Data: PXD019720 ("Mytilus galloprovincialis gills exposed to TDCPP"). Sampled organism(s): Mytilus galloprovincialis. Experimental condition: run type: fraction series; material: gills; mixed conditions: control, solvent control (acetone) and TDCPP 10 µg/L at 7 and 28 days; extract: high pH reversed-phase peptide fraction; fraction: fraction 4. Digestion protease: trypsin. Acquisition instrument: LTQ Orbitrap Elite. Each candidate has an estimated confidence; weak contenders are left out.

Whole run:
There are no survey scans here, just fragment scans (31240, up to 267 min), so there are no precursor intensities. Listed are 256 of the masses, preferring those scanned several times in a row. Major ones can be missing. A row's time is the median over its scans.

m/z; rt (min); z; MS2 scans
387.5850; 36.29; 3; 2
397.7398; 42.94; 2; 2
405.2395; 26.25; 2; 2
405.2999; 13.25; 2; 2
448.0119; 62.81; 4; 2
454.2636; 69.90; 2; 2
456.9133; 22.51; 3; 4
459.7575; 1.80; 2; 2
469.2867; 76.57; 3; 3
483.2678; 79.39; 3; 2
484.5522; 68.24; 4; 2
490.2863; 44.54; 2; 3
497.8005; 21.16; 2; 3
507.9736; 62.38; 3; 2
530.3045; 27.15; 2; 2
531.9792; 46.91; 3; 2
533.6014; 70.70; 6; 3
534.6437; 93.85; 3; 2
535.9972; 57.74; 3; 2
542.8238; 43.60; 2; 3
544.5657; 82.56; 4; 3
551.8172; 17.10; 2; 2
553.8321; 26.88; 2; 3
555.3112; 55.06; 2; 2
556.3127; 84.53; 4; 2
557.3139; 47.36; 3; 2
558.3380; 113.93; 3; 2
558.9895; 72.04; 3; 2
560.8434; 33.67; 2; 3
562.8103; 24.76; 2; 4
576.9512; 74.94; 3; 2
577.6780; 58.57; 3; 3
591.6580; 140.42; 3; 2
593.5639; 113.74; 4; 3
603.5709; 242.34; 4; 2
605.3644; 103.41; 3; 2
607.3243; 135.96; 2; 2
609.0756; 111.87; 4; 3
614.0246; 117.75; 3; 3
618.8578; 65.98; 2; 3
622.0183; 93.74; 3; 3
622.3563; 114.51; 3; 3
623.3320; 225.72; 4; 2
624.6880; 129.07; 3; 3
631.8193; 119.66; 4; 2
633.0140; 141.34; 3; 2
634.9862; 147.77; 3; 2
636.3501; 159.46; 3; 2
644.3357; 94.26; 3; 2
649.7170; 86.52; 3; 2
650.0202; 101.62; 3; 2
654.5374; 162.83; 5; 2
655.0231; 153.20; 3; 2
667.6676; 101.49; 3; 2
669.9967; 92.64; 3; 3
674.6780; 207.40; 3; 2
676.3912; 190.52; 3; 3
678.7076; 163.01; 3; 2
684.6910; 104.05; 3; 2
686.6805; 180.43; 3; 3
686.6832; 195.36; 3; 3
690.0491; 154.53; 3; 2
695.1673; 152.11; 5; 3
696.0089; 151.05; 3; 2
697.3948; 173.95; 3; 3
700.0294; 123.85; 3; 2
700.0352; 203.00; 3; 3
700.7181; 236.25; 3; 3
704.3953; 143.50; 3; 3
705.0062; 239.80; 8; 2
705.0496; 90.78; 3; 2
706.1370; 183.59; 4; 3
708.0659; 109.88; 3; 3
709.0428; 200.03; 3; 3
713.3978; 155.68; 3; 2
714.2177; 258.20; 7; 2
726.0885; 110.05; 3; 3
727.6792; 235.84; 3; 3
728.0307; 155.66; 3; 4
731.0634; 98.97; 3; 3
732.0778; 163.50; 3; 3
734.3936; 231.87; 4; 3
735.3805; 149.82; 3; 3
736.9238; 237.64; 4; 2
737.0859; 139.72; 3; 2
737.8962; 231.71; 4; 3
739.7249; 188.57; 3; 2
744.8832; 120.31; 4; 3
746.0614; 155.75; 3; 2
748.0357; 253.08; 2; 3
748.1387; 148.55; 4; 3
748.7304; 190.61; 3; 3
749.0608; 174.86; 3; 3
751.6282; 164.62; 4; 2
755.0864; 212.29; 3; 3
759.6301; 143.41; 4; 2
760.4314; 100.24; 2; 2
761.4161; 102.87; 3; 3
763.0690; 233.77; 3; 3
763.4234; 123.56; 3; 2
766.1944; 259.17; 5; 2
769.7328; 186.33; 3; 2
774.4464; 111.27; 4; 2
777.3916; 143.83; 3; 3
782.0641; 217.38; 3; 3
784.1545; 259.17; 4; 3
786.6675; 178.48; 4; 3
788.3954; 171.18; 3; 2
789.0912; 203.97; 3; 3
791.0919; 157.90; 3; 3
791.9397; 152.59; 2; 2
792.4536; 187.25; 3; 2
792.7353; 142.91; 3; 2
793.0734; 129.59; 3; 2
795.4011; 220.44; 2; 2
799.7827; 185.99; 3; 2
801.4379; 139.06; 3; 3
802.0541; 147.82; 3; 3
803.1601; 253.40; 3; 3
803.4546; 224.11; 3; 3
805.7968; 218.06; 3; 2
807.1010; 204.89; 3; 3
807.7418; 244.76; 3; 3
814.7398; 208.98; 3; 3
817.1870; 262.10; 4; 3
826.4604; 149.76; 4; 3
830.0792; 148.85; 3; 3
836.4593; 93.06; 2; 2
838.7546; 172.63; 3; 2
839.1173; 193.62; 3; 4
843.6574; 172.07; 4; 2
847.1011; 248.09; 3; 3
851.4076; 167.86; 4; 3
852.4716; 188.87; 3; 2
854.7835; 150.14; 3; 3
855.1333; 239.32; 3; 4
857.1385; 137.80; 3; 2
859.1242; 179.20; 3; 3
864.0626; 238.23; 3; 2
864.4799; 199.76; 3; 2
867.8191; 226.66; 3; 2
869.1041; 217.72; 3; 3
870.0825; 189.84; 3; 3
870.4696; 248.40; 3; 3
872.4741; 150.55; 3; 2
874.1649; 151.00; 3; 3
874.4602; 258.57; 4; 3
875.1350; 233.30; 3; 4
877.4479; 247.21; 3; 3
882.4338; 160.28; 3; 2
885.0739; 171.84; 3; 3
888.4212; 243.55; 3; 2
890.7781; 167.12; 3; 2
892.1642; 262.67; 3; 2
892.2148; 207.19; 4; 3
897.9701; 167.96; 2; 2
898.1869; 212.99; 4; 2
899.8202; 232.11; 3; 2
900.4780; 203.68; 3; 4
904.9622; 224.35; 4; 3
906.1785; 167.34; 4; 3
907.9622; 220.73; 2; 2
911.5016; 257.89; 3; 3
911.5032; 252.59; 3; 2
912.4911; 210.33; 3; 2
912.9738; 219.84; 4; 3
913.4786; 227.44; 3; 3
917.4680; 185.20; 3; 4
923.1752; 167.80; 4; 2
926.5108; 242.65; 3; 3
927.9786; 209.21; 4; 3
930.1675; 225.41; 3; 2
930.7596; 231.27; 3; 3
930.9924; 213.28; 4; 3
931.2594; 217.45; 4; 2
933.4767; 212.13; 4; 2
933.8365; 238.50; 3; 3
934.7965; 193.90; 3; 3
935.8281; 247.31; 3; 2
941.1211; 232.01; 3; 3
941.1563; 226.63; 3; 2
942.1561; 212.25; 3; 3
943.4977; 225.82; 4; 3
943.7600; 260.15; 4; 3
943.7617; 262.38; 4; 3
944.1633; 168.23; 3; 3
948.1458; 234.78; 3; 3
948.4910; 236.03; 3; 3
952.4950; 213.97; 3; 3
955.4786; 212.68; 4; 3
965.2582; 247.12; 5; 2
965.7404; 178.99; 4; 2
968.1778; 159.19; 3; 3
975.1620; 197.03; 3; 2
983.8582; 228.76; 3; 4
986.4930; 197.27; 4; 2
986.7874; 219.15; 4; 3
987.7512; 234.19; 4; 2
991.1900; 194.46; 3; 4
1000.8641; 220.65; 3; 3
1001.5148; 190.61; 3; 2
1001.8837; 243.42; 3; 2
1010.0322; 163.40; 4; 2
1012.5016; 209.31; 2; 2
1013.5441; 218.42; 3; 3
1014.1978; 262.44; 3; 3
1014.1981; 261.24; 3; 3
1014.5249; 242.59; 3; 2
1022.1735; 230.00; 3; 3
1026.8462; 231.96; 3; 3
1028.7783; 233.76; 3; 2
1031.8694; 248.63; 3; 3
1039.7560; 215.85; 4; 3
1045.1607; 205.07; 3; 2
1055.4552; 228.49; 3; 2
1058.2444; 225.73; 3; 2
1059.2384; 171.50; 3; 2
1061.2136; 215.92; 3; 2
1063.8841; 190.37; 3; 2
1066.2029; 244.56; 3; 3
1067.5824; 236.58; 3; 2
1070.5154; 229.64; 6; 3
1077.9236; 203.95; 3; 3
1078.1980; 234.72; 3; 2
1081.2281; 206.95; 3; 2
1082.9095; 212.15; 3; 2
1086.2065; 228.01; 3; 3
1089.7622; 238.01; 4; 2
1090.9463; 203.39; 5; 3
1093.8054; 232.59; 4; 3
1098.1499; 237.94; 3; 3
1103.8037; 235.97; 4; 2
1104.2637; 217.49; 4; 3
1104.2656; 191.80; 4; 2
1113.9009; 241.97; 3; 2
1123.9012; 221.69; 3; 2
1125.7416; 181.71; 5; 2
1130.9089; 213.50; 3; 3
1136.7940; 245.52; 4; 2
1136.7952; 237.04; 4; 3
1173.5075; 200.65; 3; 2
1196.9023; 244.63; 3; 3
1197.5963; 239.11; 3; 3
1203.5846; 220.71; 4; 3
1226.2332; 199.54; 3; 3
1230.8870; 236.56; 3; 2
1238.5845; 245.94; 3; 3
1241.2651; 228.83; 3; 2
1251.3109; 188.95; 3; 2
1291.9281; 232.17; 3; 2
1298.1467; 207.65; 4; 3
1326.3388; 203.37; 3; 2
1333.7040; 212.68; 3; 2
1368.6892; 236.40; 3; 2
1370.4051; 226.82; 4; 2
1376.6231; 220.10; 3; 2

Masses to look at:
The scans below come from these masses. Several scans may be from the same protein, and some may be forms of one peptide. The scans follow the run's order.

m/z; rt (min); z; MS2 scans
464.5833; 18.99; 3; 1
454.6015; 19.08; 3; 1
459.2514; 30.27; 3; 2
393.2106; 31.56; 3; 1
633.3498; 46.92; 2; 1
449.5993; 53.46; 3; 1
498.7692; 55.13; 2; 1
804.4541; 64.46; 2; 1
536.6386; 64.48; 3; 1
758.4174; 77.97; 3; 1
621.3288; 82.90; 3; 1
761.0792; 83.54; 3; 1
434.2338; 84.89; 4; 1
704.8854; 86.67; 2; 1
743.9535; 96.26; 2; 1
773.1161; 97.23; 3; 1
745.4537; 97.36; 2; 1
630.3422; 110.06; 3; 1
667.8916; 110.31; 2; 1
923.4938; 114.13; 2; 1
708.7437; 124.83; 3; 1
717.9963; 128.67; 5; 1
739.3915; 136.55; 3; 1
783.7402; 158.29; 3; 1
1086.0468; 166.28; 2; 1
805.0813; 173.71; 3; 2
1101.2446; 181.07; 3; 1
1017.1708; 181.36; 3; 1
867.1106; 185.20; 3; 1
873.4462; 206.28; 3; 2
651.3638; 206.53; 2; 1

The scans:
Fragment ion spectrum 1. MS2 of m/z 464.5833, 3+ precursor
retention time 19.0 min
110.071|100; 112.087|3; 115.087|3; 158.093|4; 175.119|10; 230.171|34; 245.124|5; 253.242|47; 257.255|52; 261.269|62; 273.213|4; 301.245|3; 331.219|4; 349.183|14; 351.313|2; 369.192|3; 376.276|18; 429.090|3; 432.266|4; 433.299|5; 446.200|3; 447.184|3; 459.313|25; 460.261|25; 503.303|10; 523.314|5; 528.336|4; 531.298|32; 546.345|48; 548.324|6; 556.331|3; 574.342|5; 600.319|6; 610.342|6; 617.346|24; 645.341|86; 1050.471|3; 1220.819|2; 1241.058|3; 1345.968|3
Peak annotations:
110.07,imm(H)
230.17,whole tag
331.22,b1
376.28,y1
432.27,a2
459.31,y2-CH4SO
460.26,b2
503.30,a3
523.31,y2
531.30,b3
546.35,y3-CH4SO
610.34,y3
617.35,a4
645.34,b4
Sequences that fit:
* [TMT6plex]-TEANHSM[Oxidation]K[TMT6plex], 99%

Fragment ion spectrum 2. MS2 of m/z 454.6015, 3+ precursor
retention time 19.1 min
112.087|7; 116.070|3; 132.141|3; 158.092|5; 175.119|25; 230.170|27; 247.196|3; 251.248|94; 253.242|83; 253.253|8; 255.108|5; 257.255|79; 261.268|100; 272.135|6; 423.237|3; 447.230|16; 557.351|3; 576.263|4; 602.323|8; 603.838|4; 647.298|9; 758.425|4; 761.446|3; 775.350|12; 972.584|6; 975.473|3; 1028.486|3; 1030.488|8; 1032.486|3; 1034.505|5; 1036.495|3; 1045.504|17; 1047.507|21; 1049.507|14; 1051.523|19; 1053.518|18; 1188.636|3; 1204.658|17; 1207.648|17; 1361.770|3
Peak annotations:
112.09,imm(R-NH3)
158.09,y1-NH3
175.12,y1
230.17,whole tag
272.14,y2-NH3
447.23,y4
576.26,y5
972.58,b5
Sequences that fit:
* [TMT6plex]-K[TMT6plex]QAEGTNR, 90%

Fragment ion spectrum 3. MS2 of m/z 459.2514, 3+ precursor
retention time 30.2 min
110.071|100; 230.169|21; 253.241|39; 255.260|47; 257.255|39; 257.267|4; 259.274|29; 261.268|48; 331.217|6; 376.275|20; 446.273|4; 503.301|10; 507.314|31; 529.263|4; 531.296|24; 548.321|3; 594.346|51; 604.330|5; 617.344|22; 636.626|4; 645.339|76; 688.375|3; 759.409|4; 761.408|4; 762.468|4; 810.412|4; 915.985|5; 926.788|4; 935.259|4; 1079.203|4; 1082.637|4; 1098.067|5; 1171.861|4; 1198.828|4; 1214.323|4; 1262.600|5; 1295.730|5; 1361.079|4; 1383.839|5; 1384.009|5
Against scan 1, this peptide measures about 16.00 Da lighter. The peaks in common include that scan's b1, b3, b4 and y1. Shifted by that mass: that scan's y2 to 507.31, y3 to 594.35.
Peak annotations:
110.07,imm(H)
230.17,whole tag
331.22,b1
376.28,y1
503.30,a3
507.31,y2
531.30,b3
594.35,y3
617.34,a4
645.34,b4
688.38,p 2+
Sequences that fit:
* [TMT6plex]-TEANHSMK[TMT6plex], 99%

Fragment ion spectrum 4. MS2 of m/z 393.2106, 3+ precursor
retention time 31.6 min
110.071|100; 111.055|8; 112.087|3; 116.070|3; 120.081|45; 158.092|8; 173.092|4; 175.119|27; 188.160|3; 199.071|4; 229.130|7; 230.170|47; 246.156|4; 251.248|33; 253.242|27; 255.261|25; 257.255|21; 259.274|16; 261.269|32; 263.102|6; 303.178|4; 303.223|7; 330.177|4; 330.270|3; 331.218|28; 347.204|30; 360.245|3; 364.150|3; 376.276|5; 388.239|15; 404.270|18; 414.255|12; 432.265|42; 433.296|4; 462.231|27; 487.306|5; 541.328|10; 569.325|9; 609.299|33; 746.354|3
Peak annotations:
110.07,imm(H)
112.09,imm(R-NH3)
120.08,imm(F)
158.09,y1-NH3
173.09,TA internal
175.12,y1
229.13,y2-NH3
230.17,whole tag
246.16,y2
263.10,FD internal
303.22,a1
330.18,y3-NH3
331.22,b1
347.20,y3
364.15,FDT internal
404.27,a2
414.26,b2-H2O
432.27,b2
462.23,y4
541.33,a3
569.33,b3
609.30,y5
746.35,y6
Sequences that fit:
* [TMT6plex]-TTHFDTAR, 99%

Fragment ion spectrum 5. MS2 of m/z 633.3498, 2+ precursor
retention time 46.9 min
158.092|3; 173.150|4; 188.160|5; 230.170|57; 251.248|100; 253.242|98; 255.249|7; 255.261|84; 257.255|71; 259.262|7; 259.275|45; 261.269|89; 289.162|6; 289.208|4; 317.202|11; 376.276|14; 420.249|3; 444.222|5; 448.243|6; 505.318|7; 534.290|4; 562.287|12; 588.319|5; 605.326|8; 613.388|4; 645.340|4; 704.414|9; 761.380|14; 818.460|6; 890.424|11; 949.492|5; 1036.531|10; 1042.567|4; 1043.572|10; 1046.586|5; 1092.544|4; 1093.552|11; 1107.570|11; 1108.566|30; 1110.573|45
Peak annotations:
230.17,whole tag
289.21,a1
317.20,b1
376.28,y1
420.25,a2
448.24,b2
505.32,y2
534.29,a3
562.29,b3
704.41,y4
761.38,b5
818.46,y5
890.42,b6
949.49,y6
Sequences that fit:
* [TMT6plex]-SMNAQEK[TMT6plex], 90%

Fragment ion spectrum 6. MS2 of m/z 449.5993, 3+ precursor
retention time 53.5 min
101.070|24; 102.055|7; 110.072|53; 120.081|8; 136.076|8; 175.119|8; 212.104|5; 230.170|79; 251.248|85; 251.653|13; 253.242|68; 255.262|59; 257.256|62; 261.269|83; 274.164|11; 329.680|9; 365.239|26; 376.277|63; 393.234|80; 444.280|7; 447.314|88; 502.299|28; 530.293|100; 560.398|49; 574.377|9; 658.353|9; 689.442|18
Peak annotations:
101.07,imm(Q)
102.06,imm(E)
110.07,imm(H)
136.08,imm(Y)
230.17,whole tag
329.68,b3 2+
365.24,a1
376.28,y1
393.23,b1
447.31,y2
502.30,a2
530.29,b2
560.40,y3
658.35,b3
689.44,y4
Sequences that fit:
* [TMT6plex]-YHQELAK[TMT6plex], 99%

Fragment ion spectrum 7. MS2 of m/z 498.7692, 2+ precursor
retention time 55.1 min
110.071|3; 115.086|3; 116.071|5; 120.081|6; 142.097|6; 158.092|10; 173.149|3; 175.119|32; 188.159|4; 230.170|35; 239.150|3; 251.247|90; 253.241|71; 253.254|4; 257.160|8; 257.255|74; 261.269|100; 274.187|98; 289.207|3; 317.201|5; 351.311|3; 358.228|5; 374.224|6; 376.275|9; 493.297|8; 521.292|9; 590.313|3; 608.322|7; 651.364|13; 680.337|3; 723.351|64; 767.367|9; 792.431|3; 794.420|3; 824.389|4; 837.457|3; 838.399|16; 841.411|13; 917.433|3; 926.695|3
Peak annotations:
120.08,imm(F)
158.09,y1-NH3
175.12,y1
230.17,whole tag
257.16,y2-NH3
274.19,y2
289.21,a1
317.20,b1
374.22,b2
493.30,a3
521.29,b3
590.31,b4-H2O
608.32,b4
680.34,y6
723.35,b5
Sequences that fit:
* [TMT6plex]-SGFSDVR, 98%

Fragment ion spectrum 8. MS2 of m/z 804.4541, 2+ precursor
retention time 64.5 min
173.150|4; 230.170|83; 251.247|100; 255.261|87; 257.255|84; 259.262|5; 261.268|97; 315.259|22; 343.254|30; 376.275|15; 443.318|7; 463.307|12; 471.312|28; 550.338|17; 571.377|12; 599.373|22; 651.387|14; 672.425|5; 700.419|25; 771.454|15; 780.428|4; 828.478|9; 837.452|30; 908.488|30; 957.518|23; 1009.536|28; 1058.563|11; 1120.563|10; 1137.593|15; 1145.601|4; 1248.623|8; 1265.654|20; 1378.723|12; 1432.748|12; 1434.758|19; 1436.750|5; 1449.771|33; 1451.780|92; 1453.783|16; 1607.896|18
Peak annotations:
230.17,whole tag
315.26,a1
343.25,b1
376.28,y1
443.32,a2
463.31,y2
471.31,b2
550.34,y3
571.38,a3
599.37,b3
651.39,y4
672.43,a4
700.42,b4
771.45,b5
780.43,y5
828.48,b6
837.45,y6
908.49,y7
957.52,b7
1009.54,y8
1058.56,b8
1120.56,y9-NH3
1137.59,y9
1145.60,b9
1248.62,y10-NH3
1265.65,y10
1607.90,p
Sequences that fit:
* [TMT6plex]-LQQTAGETSSK[TMT6plex], 99%

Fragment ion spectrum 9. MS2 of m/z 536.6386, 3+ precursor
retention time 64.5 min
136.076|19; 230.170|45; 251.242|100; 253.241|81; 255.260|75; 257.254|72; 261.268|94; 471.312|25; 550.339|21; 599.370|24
Same neutral mass as scan 8, at another charge and at about the same time. Recurring here: that scan's b2, b3 and y3.
Peak annotations:
230.17,whole tag
471.31,b2
550.34,y3
599.37,b3
Sequences that fit:
* [TMT6plex]-LQQTAGETSSK[TMT6plex], 90%

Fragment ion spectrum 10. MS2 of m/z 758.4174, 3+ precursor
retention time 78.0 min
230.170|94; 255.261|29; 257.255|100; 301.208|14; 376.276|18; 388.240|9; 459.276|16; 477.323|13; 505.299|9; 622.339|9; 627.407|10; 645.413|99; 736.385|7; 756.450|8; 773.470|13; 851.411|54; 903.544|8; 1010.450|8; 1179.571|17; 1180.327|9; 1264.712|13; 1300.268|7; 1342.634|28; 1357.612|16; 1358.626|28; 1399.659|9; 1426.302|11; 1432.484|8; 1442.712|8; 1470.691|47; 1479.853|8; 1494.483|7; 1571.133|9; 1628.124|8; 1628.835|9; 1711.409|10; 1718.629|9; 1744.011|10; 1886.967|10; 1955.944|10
Peak annotations:
230.17,whole tag
301.21,b1
376.28,y1
388.24,b2
459.28,b3
477.32,y2
622.34,b4
627.41,y4-H2O
645.41,y4
736.39,b5
756.45,y5-NH3
773.47,y5
851.41,b6
1628.84,b10
Sequences that fit:
* [TMT6plex]-ASAYNDK[TMT6plex]EYQPATK[TMT6plex], 99%

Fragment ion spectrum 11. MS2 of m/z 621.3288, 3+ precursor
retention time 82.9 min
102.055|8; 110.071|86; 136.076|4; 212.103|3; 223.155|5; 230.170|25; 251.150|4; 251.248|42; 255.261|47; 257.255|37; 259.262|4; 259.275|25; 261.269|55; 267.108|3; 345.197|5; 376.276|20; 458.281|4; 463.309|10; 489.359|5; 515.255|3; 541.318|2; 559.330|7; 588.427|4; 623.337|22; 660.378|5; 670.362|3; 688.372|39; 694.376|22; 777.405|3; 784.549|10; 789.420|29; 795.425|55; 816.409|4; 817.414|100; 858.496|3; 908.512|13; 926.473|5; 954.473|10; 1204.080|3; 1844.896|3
Peak annotations:
102.06,imm(E)
110.07,imm(H)
223.16,y2-H2O 2+
230.17,whole tag
251.15,HI internal
267.11,EH internal
345.20,b1
376.28,y1
458.28,b2
463.31,y2
541.32,b3-H2O
559.33,b3
623.34,y3
660.38,a4
670.36,b4-H2O
688.37,b4
694.38,y4
789.42,a5
795.43,y5
817.41,b5
908.51,y6
926.47,a6
954.47,b6
Sequences that fit:
* [TMT6plex]-DLTEEHITAC[Carbamidomethyl]SK[TMT6plex], 99%

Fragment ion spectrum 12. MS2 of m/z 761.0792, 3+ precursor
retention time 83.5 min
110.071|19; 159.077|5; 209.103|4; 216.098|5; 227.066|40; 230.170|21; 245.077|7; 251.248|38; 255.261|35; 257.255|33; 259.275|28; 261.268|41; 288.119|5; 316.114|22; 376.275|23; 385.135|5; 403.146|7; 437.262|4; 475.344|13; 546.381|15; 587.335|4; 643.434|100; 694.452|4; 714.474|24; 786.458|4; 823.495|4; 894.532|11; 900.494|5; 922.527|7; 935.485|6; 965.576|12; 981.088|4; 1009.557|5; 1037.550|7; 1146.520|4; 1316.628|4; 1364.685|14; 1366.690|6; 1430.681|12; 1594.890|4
Peak annotations:
110.07,imm(H)
159.08,AS internal
209.10,HA internal
216.10,SQ internal
227.07,b2-H2O
230.17,whole tag
245.08,b2
288.12,a3
316.11,b3
376.28,y1
385.14,b4-H2O
403.15,b4
475.34,y2
546.38,y3
643.43,y4
714.47,y5
965.58,y8
1430.68,b12
Sequences that fit:
* [Acetyl]-SDASQDAELK[TMT6plex]GGHAPAVK[TMT6plex], 99%

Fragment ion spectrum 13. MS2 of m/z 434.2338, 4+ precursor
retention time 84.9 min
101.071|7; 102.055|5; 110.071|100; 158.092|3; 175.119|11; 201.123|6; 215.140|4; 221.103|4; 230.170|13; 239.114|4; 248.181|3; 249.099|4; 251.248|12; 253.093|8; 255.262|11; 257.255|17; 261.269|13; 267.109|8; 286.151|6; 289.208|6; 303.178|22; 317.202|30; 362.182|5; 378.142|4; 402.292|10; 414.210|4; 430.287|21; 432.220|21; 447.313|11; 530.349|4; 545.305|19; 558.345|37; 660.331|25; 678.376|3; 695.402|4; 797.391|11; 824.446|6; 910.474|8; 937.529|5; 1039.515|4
Peak annotations:
101.07,imm(Q)
102.06,imm(E)
110.07,imm(H)
158.09,y1-NH3
175.12,y1
230.17,whole tag
239.11,HE-CO internal
249.10,HE-H2O internal
253.09,HD internal
267.11,HE internal
286.15,y2-NH3
289.21,a1
303.18,y2
317.20,b1
402.29,a2
414.21,y3-H2O
430.29,b2
432.22,y3
530.35,a3
545.31,y4
558.35,b3
660.33,y5
678.38,b4-NH3
695.40,b4
797.39,y6
824.45,b5
910.47,y7
937.53,b6
1039.52,y8
Sequences that fit:
* [TMT6plex]-SLQHELHDLEQR, 99%

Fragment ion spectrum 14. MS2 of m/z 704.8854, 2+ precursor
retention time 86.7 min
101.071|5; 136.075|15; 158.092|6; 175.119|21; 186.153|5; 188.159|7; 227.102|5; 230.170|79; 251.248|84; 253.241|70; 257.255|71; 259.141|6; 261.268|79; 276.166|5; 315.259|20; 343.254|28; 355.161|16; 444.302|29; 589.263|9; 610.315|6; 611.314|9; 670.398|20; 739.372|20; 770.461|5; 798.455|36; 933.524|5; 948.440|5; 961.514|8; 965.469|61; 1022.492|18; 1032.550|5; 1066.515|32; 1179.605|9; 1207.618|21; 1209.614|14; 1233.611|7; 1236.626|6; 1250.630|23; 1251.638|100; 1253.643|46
Peak annotations:
101.07,imm(Q)
136.08,imm(Y)
158.09,y1-NH3
175.12,y1
230.17,whole tag
259.14,y2-NH3
276.17,y2
315.26,a1
343.25,b1
355.16,PEQ internal
444.30,b2
589.26,PEQYA internal
611.31,y5
670.40,b4
739.37,y6
770.46,a5
798.46,b5
933.52,a6
948.44,y8-NH3
961.51,b6
965.47,y8
1032.55,b7
1066.52,y9
Sequences that fit:
* [TMT6plex]-LTPEQYATTR, 99%

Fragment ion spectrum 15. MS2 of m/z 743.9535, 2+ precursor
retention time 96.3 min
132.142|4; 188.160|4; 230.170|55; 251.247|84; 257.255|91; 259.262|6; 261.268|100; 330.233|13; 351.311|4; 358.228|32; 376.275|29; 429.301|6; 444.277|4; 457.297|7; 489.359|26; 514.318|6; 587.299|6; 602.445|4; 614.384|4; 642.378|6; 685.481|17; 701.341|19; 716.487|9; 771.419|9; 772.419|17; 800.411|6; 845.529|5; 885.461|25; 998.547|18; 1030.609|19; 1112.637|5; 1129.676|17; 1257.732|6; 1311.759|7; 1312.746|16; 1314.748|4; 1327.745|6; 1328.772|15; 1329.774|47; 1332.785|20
Peak annotations:
230.17,whole tag
330.23,a1
358.23,b1
376.28,y1
429.30,a2
457.30,b2
489.36,y2
514.32,b3
602.45,y3
614.38,a4
642.38,b4
716.49,y4
771.42,b5
845.53,y5
885.46,b6
998.55,b7
1030.61,y7
1129.68,y8
Sequences that fit:
* [TMT6plex]-QVGQENILK[TMT6plex], 99%

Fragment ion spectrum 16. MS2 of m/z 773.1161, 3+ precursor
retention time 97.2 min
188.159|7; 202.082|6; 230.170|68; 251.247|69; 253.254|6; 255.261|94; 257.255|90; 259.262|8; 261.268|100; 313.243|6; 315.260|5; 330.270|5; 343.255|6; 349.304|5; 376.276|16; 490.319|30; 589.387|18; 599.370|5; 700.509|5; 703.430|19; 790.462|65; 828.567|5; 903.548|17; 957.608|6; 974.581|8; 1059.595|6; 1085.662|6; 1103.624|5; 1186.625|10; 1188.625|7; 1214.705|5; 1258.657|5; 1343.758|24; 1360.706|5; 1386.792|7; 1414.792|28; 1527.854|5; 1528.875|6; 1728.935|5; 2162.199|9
Peak annotations:
230.17,whole tag
315.26,a1
343.26,b1
376.28,y1
490.32,y2
589.39,y3
700.51,b2
703.43,y4
790.46,y5
828.57,b3
903.55,y6
957.61,b4
974.58,y7
1085.66,b5
1103.62,y8
1214.71,b6
1343.76,b7
1360.71,y10
1386.79,a8
1414.79,b8
1527.85,b9
1728.94,b11
Sequences that fit:
* [TMT6plex]-LK[TMT6plex]QEQEEAISNVNK[TMT6plex], 99%

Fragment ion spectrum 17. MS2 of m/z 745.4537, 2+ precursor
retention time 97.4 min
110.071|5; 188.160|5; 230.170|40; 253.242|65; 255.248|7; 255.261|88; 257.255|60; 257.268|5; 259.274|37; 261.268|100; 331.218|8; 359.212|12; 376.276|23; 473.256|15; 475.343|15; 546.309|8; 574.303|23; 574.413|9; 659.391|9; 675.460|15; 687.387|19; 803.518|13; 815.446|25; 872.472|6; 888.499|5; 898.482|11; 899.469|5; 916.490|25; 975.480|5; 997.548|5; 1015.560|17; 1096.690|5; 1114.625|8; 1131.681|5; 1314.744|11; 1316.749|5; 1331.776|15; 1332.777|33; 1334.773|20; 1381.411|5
Peak annotations:
230.17,whole tag
331.22,a1
359.21,b1
376.28,y1
473.26,b2
475.34,y2
546.31,a3
574.30,b3
574.41,y3
659.39,a4
675.46,y4
687.39,b4
803.52,y5
815.45,b5
888.50,a6
898.48,b6-H2O
899.47,b6-NH3
916.49,b6
997.55,b7-H2O
1015.56,b7
1114.63,b8
Sequences that fit:
* [TMT6plex]-ENTLQTVVK[TMT6plex], 99%

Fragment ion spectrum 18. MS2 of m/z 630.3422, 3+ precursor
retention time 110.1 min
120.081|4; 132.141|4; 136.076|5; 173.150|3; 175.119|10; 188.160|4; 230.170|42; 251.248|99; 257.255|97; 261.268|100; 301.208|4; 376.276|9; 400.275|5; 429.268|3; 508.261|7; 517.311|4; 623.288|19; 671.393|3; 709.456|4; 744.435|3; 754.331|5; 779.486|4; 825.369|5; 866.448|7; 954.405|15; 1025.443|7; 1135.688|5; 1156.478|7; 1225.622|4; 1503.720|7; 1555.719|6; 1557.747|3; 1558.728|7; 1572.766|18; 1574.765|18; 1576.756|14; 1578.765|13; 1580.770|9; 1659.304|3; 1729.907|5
Peak annotations:
136.08,imm(Y)
230.17,whole tag
376.28,y1
508.26,b2
623.29,b3
754.33,b4
825.37,b5
954.41,b6
1025.44,b7
1135.69,y6
1156.48,b8
Sequences that fit:
* [TMT6plex]-YDDMAEAMK[TMT6plex]K[TMT6plex], 90%

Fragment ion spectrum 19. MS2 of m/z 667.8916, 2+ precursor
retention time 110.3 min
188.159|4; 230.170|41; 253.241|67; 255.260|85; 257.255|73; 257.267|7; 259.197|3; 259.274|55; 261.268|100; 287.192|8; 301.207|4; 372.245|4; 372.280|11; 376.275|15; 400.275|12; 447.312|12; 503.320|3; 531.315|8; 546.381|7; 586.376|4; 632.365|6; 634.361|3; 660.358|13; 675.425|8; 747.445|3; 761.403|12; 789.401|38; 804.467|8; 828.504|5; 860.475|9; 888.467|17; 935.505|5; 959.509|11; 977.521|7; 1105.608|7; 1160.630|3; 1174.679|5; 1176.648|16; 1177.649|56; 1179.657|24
Peak annotations:
230.17,whole tag
259.20,a1
287.19,b1
372.28,a2
376.28,y1
400.28,b2
447.31,y2
503.32,a3
531.32,b3
546.38,y3
632.37,a4
660.36,b4
675.43,y4
761.40,a5
789.40,b5
804.47,y5
860.48,a6
888.47,b6
935.51,y6
959.51,b7
Sequences that fit:
* [TMT6plex]-GLMEEVAK[TMT6plex], 99%
Probable co-eluting peptide: [TMT6plex]-AATLLEEK[TMT6plex] (2+, m/z 666.91): b2 372.25, b4 586.38, y3 634.36, y4 747.45, b6 828.50

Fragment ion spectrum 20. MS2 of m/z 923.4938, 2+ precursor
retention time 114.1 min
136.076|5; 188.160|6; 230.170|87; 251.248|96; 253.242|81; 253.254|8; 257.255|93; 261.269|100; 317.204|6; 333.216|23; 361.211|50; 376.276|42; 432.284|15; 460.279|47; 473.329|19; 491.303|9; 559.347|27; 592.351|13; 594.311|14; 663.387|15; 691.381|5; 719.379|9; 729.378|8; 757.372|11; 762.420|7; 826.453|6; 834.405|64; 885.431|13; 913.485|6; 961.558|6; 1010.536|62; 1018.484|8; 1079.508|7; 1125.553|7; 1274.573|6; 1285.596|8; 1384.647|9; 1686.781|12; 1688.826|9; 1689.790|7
Peak annotations:
136.08,imm(Y)
230.17,whole tag
317.20,b1
376.28,y1
473.33,y2
594.31,b3
729.38,a4
757.37,b4
885.43,b5
961.56,y6
Sequences that fit:
* [TMT6plex]-SYNYQPYEVPK[TMT6plex], 90%

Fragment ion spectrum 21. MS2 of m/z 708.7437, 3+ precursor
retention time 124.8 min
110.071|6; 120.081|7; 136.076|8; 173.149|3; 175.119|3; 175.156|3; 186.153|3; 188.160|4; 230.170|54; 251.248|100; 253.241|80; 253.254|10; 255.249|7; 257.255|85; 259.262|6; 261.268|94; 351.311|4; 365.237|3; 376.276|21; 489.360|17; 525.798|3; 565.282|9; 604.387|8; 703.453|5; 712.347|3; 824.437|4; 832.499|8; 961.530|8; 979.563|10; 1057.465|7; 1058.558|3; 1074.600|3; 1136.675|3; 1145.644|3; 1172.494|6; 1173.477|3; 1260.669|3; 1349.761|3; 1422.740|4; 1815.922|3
Peak annotations:
136.08,imm(Y)
230.17,whole tag
376.28,y1
489.36,y2
525.80,b5 2+
604.39,y3
703.45,y4
832.50,y5
961.53,y6
979.56,b4
1145.64,y8
1260.67,y9
Sequences that fit:
* [TMT6plex]-K[TMT6plex]YNN[Deamidated]ALEEVDLK[TMT6plex], 75%
* [TMT6plex]-K[TMT6plex]YN[Deamidated]NALEEVDLK[TMT6plex], 25%

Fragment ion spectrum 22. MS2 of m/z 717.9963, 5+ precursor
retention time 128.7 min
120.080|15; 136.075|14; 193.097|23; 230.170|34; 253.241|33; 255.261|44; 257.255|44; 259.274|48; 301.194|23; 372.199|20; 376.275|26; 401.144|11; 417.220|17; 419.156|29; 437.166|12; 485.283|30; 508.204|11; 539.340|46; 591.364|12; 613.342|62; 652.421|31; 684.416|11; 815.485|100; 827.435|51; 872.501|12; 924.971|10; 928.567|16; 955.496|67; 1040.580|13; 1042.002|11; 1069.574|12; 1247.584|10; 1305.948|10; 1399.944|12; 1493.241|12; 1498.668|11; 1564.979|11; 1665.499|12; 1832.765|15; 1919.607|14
Peak annotations: no assignments
Sequences that fit: no confident match

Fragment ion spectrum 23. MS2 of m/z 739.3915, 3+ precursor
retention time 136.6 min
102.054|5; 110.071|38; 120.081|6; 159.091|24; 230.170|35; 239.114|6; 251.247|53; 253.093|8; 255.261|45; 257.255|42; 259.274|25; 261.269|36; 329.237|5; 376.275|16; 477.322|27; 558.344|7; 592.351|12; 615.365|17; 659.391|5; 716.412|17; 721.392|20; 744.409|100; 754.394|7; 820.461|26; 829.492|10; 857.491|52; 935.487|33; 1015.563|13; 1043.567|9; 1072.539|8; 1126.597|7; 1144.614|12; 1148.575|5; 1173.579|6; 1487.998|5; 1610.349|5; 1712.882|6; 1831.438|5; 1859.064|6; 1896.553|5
Peak annotations:
102.05,imm(E)
110.07,imm(H)
159.09,imm(W)
230.17,whole tag
239.11,TH internal
253.09,HD internal
376.28,y1
477.32,y2
558.34,b4
592.35,y3
615.37,b5
716.41,a6
721.39,y4
744.41,b6
820.46,y5
829.49,a7
857.49,b7
935.49,y6
1043.57,b8
1072.54,y7
1144.61,b9
Sequences that fit:
* [TMT6plex]-ASGLGEIWTHDVEDTK[TMT6plex], 99%

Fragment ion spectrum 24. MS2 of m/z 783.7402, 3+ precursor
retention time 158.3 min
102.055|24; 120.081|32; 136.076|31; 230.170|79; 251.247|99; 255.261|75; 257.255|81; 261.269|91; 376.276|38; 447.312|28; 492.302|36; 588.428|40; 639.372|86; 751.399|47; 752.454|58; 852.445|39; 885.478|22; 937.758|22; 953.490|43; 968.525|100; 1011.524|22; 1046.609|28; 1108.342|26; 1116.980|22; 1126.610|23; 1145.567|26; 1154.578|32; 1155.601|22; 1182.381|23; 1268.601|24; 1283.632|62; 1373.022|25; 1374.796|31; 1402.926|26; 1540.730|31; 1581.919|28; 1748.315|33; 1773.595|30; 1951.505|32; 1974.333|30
Peak annotations:
102.06,imm(E)
120.08,imm(F)
136.08,imm(Y)
230.17,whole tag
376.28,y1
447.31,y2
492.30,b2
639.37,b3
751.40,y5
752.45,b4
852.45,y6
953.49,y7
968.53,b6
1154.58,b8
1283.63,b9
Sequences that fit:
* [TMT6plex]-VYFITDEGELTTGC[Carbamidomethyl]SAK[TMT6plex], 99%

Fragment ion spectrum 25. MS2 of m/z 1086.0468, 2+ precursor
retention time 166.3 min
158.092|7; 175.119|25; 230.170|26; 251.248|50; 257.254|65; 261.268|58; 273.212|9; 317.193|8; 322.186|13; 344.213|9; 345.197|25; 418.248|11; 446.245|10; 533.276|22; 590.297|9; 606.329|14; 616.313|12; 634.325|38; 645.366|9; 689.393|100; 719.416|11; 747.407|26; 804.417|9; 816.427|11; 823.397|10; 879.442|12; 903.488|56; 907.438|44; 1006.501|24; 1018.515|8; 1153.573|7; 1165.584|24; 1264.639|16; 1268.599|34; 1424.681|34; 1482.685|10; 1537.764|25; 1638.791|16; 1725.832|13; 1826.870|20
Peak annotations:
158.09,y1-NH3
175.12,y1
230.17,whole tag
317.19,y3
345.20,b1
446.25,b2
533.28,b3
606.33,a4
616.31,b4-H2O
634.33,b4
689.39,y7
719.42,a5
747.41,b5
804.42,y8
879.44,a6
903.49,y9
907.44,b6
1006.50,b7
1018.52,y10
1153.57,b8
1165.58,y11
1264.64,y12
1268.60,b9
1424.68,y13
1482.69,b11
1537.76,y14
1725.83,y16
Sequences that fit:
* [TMT6plex]-DTSTIC[Carbamidomethyl]VFDVDGTLTAAR, 99%

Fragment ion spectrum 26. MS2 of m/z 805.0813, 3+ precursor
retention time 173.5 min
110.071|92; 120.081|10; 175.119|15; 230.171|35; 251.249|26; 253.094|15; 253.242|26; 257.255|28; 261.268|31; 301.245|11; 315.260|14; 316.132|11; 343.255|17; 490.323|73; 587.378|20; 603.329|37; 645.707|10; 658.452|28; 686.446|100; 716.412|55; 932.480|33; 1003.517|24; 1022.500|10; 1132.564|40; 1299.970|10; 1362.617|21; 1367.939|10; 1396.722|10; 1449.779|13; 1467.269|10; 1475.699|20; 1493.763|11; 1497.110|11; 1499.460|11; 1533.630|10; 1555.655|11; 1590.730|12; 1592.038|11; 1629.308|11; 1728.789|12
Peak annotations:
110.07,imm(H)
120.08,imm(F)
175.12,y1
230.17,whole tag
253.09,HD internal
315.26,a1
316.13,PMS internal
343.26,b1
490.32,b2
587.38,b3
603.33,y5
658.45,a4
686.45,b4
716.41,y6
932.48,y8
1003.52,y9
1132.56,y10
1362.62,y12
1475.70,y13
1590.73,y14
Sequences that fit:
* [TMT6plex]-IFPVHDLDDEATDIPMSIR, 99%

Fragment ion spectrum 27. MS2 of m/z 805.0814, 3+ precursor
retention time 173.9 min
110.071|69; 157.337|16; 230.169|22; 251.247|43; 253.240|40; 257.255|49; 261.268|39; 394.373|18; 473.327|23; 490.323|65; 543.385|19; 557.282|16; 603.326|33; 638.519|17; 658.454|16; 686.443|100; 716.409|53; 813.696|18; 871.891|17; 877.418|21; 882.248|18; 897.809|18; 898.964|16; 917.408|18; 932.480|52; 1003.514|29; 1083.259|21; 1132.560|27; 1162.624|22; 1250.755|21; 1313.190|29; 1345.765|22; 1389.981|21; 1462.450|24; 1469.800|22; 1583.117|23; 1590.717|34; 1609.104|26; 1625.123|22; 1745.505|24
The same precursor as scan 26 and at about the same time. Shared peaks include scan 26's b2, b4, y5, y6, y8, y9, y10 and y14.
Peak annotations:
110.07,imm(H)
230.17,whole tag
490.32,b2
603.33,y5
686.44,b4
716.41,y6
932.48,y8
1003.51,y9
1132.56,y10
1590.72,y14
Sequences that fit:
* [TMT6plex]-IFPVHDLDDEATDIPMSIR, 90%

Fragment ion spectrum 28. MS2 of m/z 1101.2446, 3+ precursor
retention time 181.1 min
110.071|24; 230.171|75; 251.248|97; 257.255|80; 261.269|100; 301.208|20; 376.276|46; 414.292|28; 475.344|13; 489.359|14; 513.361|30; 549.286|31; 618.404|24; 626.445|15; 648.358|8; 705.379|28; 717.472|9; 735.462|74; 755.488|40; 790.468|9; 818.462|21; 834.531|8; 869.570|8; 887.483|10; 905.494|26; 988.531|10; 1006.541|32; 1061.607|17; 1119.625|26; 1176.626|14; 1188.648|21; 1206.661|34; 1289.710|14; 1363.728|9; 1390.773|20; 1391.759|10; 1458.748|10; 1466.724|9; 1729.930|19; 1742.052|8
Peak annotations:
110.07,imm(H)
230.17,whole tag
376.28,y1
489.36,y2
549.29,b3
618.40,y3
648.36,b4
705.38,b5
717.47,y4
790.47,a6
818.46,b6
887.48,b7-H2O
905.49,b7
988.53,b8-H2O
1006.54,b8
1061.61,y7
1119.63,b9
1176.63,y8
1188.65,b10-H2O
1206.66,b10
1289.71,y9
1390.77,y10
1458.75,b12
1729.93,y13
Sequences that fit:
* [TMT6plex]-FGDVGLSTLSHDNPEITLDTNEVEIK[TMT6plex], 99%

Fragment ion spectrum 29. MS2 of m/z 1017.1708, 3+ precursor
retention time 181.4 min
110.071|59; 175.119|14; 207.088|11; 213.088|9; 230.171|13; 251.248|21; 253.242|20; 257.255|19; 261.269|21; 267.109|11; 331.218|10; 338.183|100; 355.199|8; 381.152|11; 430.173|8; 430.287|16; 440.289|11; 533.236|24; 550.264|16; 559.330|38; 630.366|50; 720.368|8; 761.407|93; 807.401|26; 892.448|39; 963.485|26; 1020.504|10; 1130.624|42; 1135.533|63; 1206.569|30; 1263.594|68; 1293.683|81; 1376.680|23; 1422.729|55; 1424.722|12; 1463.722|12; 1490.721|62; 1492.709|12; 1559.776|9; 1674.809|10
Peak annotations:
110.07,imm(H)
175.12,y1
213.09,PD internal
230.17,whole tag
267.11,HE internal
331.22,b1
338.18,y2
355.20,PISG internal
381.15,NHE internal
430.17,HEY internal
430.29,b2
533.24,y4-NH3
550.26,y4
559.33,b3
630.37,b4
720.37,y6
761.41,b5
807.40,y7
892.45,b6
963.49,b7
1020.50,b8
1130.62,y10
1135.53,b9
1206.57,b10
1263.59,b11
1293.68,y11
1376.68,b12
1422.73,y12
1490.72,b13
1559.78,y13
Sequences that fit:
* [TMT6plex]-TVEAMMAGDAGLNHEYLPISGLPDYR, 99%

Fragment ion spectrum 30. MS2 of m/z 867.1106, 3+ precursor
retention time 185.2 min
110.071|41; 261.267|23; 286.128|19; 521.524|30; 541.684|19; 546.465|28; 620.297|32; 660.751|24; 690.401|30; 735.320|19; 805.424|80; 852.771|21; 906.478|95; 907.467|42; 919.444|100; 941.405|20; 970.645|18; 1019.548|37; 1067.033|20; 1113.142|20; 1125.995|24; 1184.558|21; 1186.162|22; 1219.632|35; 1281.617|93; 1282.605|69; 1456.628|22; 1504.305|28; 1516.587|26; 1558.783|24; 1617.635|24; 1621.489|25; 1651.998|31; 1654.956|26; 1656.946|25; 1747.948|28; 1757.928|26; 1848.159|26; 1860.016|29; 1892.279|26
Peak annotations:
110.07,imm(H)
620.30,y4
690.40,b4
735.32,y5
805.42,b5
906.48,b6
919.44,y7
1019.55,b7
1184.56,y10
1219.63,b9
1281.62,y11
Sequences that fit:
* [TMT6plex]-IAFEDTIAEVPGAHAIDC[Carbamidomethyl]VWR, 99%

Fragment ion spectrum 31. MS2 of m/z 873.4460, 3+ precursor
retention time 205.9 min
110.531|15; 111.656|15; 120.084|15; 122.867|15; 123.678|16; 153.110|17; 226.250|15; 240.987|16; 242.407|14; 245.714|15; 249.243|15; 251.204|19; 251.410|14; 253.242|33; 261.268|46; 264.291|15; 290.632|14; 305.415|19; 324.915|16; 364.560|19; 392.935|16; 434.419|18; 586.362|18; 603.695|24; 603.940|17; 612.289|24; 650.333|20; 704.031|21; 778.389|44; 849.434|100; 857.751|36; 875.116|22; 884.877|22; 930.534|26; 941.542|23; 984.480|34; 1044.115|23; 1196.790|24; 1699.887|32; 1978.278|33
Peak annotations:
650.33,b4
778.39,b5
849.43,b6
984.48,y6
Sequences that fit:
* [TMT6plex]-SAFDQAITELDTLNEDSYK[TMT6plex], 60%

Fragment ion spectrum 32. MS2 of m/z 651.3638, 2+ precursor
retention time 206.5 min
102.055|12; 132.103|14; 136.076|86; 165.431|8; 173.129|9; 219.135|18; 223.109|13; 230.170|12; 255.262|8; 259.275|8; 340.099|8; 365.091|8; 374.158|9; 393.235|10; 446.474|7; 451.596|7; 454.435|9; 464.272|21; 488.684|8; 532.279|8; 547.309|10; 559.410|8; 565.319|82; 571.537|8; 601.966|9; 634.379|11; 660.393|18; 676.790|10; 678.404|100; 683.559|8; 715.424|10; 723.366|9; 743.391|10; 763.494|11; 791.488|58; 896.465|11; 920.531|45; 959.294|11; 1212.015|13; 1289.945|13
Peak annotations:
102.06,imm(E)
132.10,y1
136.08,imm(Y)
219.14,y2
230.17,whole tag
393.24,b1
464.27,b2
547.31,b3-H2O
565.32,b3
660.39,b4-H2O
678.40,b4
763.49,a5
791.49,b5
920.53,b6
Sequences that fit:
* [TMT6plex]-YATLLEYSL, 99%

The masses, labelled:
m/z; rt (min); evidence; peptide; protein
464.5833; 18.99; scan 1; [TMT6plex]-TEANHSM[Oxidation]K[TMT6plex]; Large ribosomal subunit protein eL24 (A0A8B6C757)
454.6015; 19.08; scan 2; [TMT6plex]-K[TMT6plex]QAEGTNR; Endoplasmic reticulum transmembrane protein (A0A8B6F1A7)
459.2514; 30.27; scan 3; [TMT6plex]-TEANHSMK[TMT6plex]; Large ribosomal subunit protein eL24 (A0A8B6C757)
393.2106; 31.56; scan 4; [TMT6plex]-TTHFDTAR; Uncharacterized protein (A0A8B6C6B4)
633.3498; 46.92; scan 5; [TMT6plex]-SMNAQEK[TMT6plex]; Uncharacterized protein (A0A8B6C6B4)
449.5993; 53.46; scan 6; [TMT6plex]-YHQELAK[TMT6plex]; Uncharacterized protein (A0A8B6C6B4)
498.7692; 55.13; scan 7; [TMT6plex]-SGFSDVR; aspartate transaminase (A0A8B6GLQ5)
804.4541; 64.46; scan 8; [TMT6plex]-LQQTAGETSSK[TMT6plex]; Endoplasmic reticulum transmembrane protein (A0A8B6F1A7)
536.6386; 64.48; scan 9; [TMT6plex]-LQQTAGETSSK[TMT6plex]; Endoplasmic reticulum transmembrane protein (A0A8B6F1A7)
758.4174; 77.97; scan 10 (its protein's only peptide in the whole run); [TMT6plex]-ASAYNDK[TMT6plex]EYQPATK[TMT6plex]; MgC1q63 (rests on one peptide)
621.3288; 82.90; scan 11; [TMT6plex]-DLTEEHITAC[Carbamidomethyl]SK[TMT6plex]; Mitochondria-eating protein (A0A8B6BF25)
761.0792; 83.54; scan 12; [Acetyl]-SDASQDAELK[TMT6plex]GGHAPAVK[TMT6plex]; Death-associated protein 1 (A0A8B6H151)
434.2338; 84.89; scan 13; [TMT6plex]-SLQHELHDLEQR; Mitochondria-eating protein (A0A8B6BF25)
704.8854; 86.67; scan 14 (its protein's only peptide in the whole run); [TMT6plex]-LTPEQYATTR; peptide-methionine (R)-S-oxide reductase (A0A8B6D5V2) (rests on one peptide)
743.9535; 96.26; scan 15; [TMT6plex]-QVGQENILK[TMT6plex]; Phosphomannomutase (A0A8B6DHY4)
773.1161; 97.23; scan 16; [TMT6plex]-LK[TMT6plex]QEQEEAISNVNK[TMT6plex]; Mitochondria-eating protein (A0A8B6BF25)
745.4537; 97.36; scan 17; [TMT6plex]-ENTLQTVVK[TMT6plex]; Mitochondria-eating protein (A0A8B6BF25)
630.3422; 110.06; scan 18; [TMT6plex]-YDDMAEAMK[TMT6plex]K[TMT6plex]; 14-3-3 protein epsilon (A0A8B6HIS2)
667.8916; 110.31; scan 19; [TMT6plex]-GLMEEVAK[TMT6plex]; Large ribosomal subunit protein eL24 (A0A8B6C757)
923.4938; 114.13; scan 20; [TMT6plex]-SYNYQPYEVPK[TMT6plex]; Uncharacterized protein (A0A8B6CKW7)
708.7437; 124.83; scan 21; [TMT6plex]-K[TMT6plex]YNN[Deamidated]ALEEVDLK[TMT6plex] (site uncertain); Endoplasmic reticulum transmembrane protein (A0A8B6F1A7)
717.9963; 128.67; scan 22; unlabelled; -
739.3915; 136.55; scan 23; [TMT6plex]-ASGLGEIWTHDVEDTK[TMT6plex]; Uncharacterized protein (A0A8B6CKW7)
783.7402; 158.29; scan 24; [TMT6plex]-VYFITDEGELTTGC[Carbamidomethyl]SAK[TMT6plex]; Methyltransferase type 11 domain-containing protein (A0A8B6H7Z8)
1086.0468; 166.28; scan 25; [TMT6plex]-DTSTIC[Carbamidomethyl]VFDVDGTLTAAR; Phosphomannomutase (A0A8B6DHY4)
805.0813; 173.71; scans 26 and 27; [TMT6plex]-IFPVHDLDDEATDIPMSIR; Protein transport protein SEC24 (A0A8B6CK18)
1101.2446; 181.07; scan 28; [TMT6plex]-FGDVGLSTLSHDNPEITLDTNEVEIK[TMT6plex]; KY-like immunoglobulin-like domain-containing protein (A0A8B6CNV4)
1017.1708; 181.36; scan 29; [TMT6plex]-TVEAMMAGDAGLNHEYLPISGLPDYR; aspartate transaminase (A0A8B6GLQ5)
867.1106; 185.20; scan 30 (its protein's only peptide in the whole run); [TMT6plex]-IAFEDTIAEVPGAHAIDC[Carbamidomethyl]VWR; Caveolin (A0A3L5TTF9) (rests on one peptide)
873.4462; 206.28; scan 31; [TMT6plex]-SAFDQAITELDTLNEDSYK[TMT6plex] (uncertain); 14-3-3 protein epsilon (A0A8B6HIS2), if the peptide is right
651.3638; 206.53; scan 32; [TMT6plex]-YATLLEYSL; KY-like immunoglobulin-like domain-containing protein (A0A8B6CNV4)

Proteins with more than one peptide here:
- Scans 1, 3 and 19: 2 peptides of Large ribosomal subunit protein eL24 (MGAL_10B009541, A0A8B6C757). These scans cover residues 36-43 and 62-69 of its 154 residues.
- Scans 2, 8, 9 and 21: 3 peptides of Endoplasmic reticulum transmembrane protein (MGAL_10B048611, A0A8B6F1A7). These scans cover residues 73-84, 204-211 and 223-233 of its 235 residues.
- Scans 4, 5 and 6: 3 peptides of Uncharacterized protein (MGAL_10B080878, A0A8B6C6B4). These scans cover residues 84-91, 256-262 and 340-346 of its 624 residues.
- Scans 7 and 29: 2 peptides of aspartate transaminase (MGAL_10B042773, A0A8B6GLQ5). These scans cover residues 54-79 and 144-150 of its 408 residues.
- Scans 11, 13, 16 and 17: 4 peptides of Mitochondria-eating protein (MGAL_10B062570, A0A8B6BF25). These scans cover residues 223-248, 310-318 and 485-496 of its 571 residues.
- Scans 15 and 25: 2 peptides of Phosphomannomutase (MGAL_10B014054, A0A8B6DHY4). These scans cover residues 7-24 and 88-96 of its 255 residues.
- Scans 20 and 23: 2 peptides of Uncharacterized protein (MGAL_10B030467, A0A8B6CKW7). These scans cover residues 19-34 and 89-99 of its 157 residues.
- Scans 28 and 32: 2 peptides of KY-like immunoglobulin-like domain-containing protein (MGAL_10B048106, A0A8B6CNV4). These scans cover residues 17-42 and 210-218 of its 218 residues.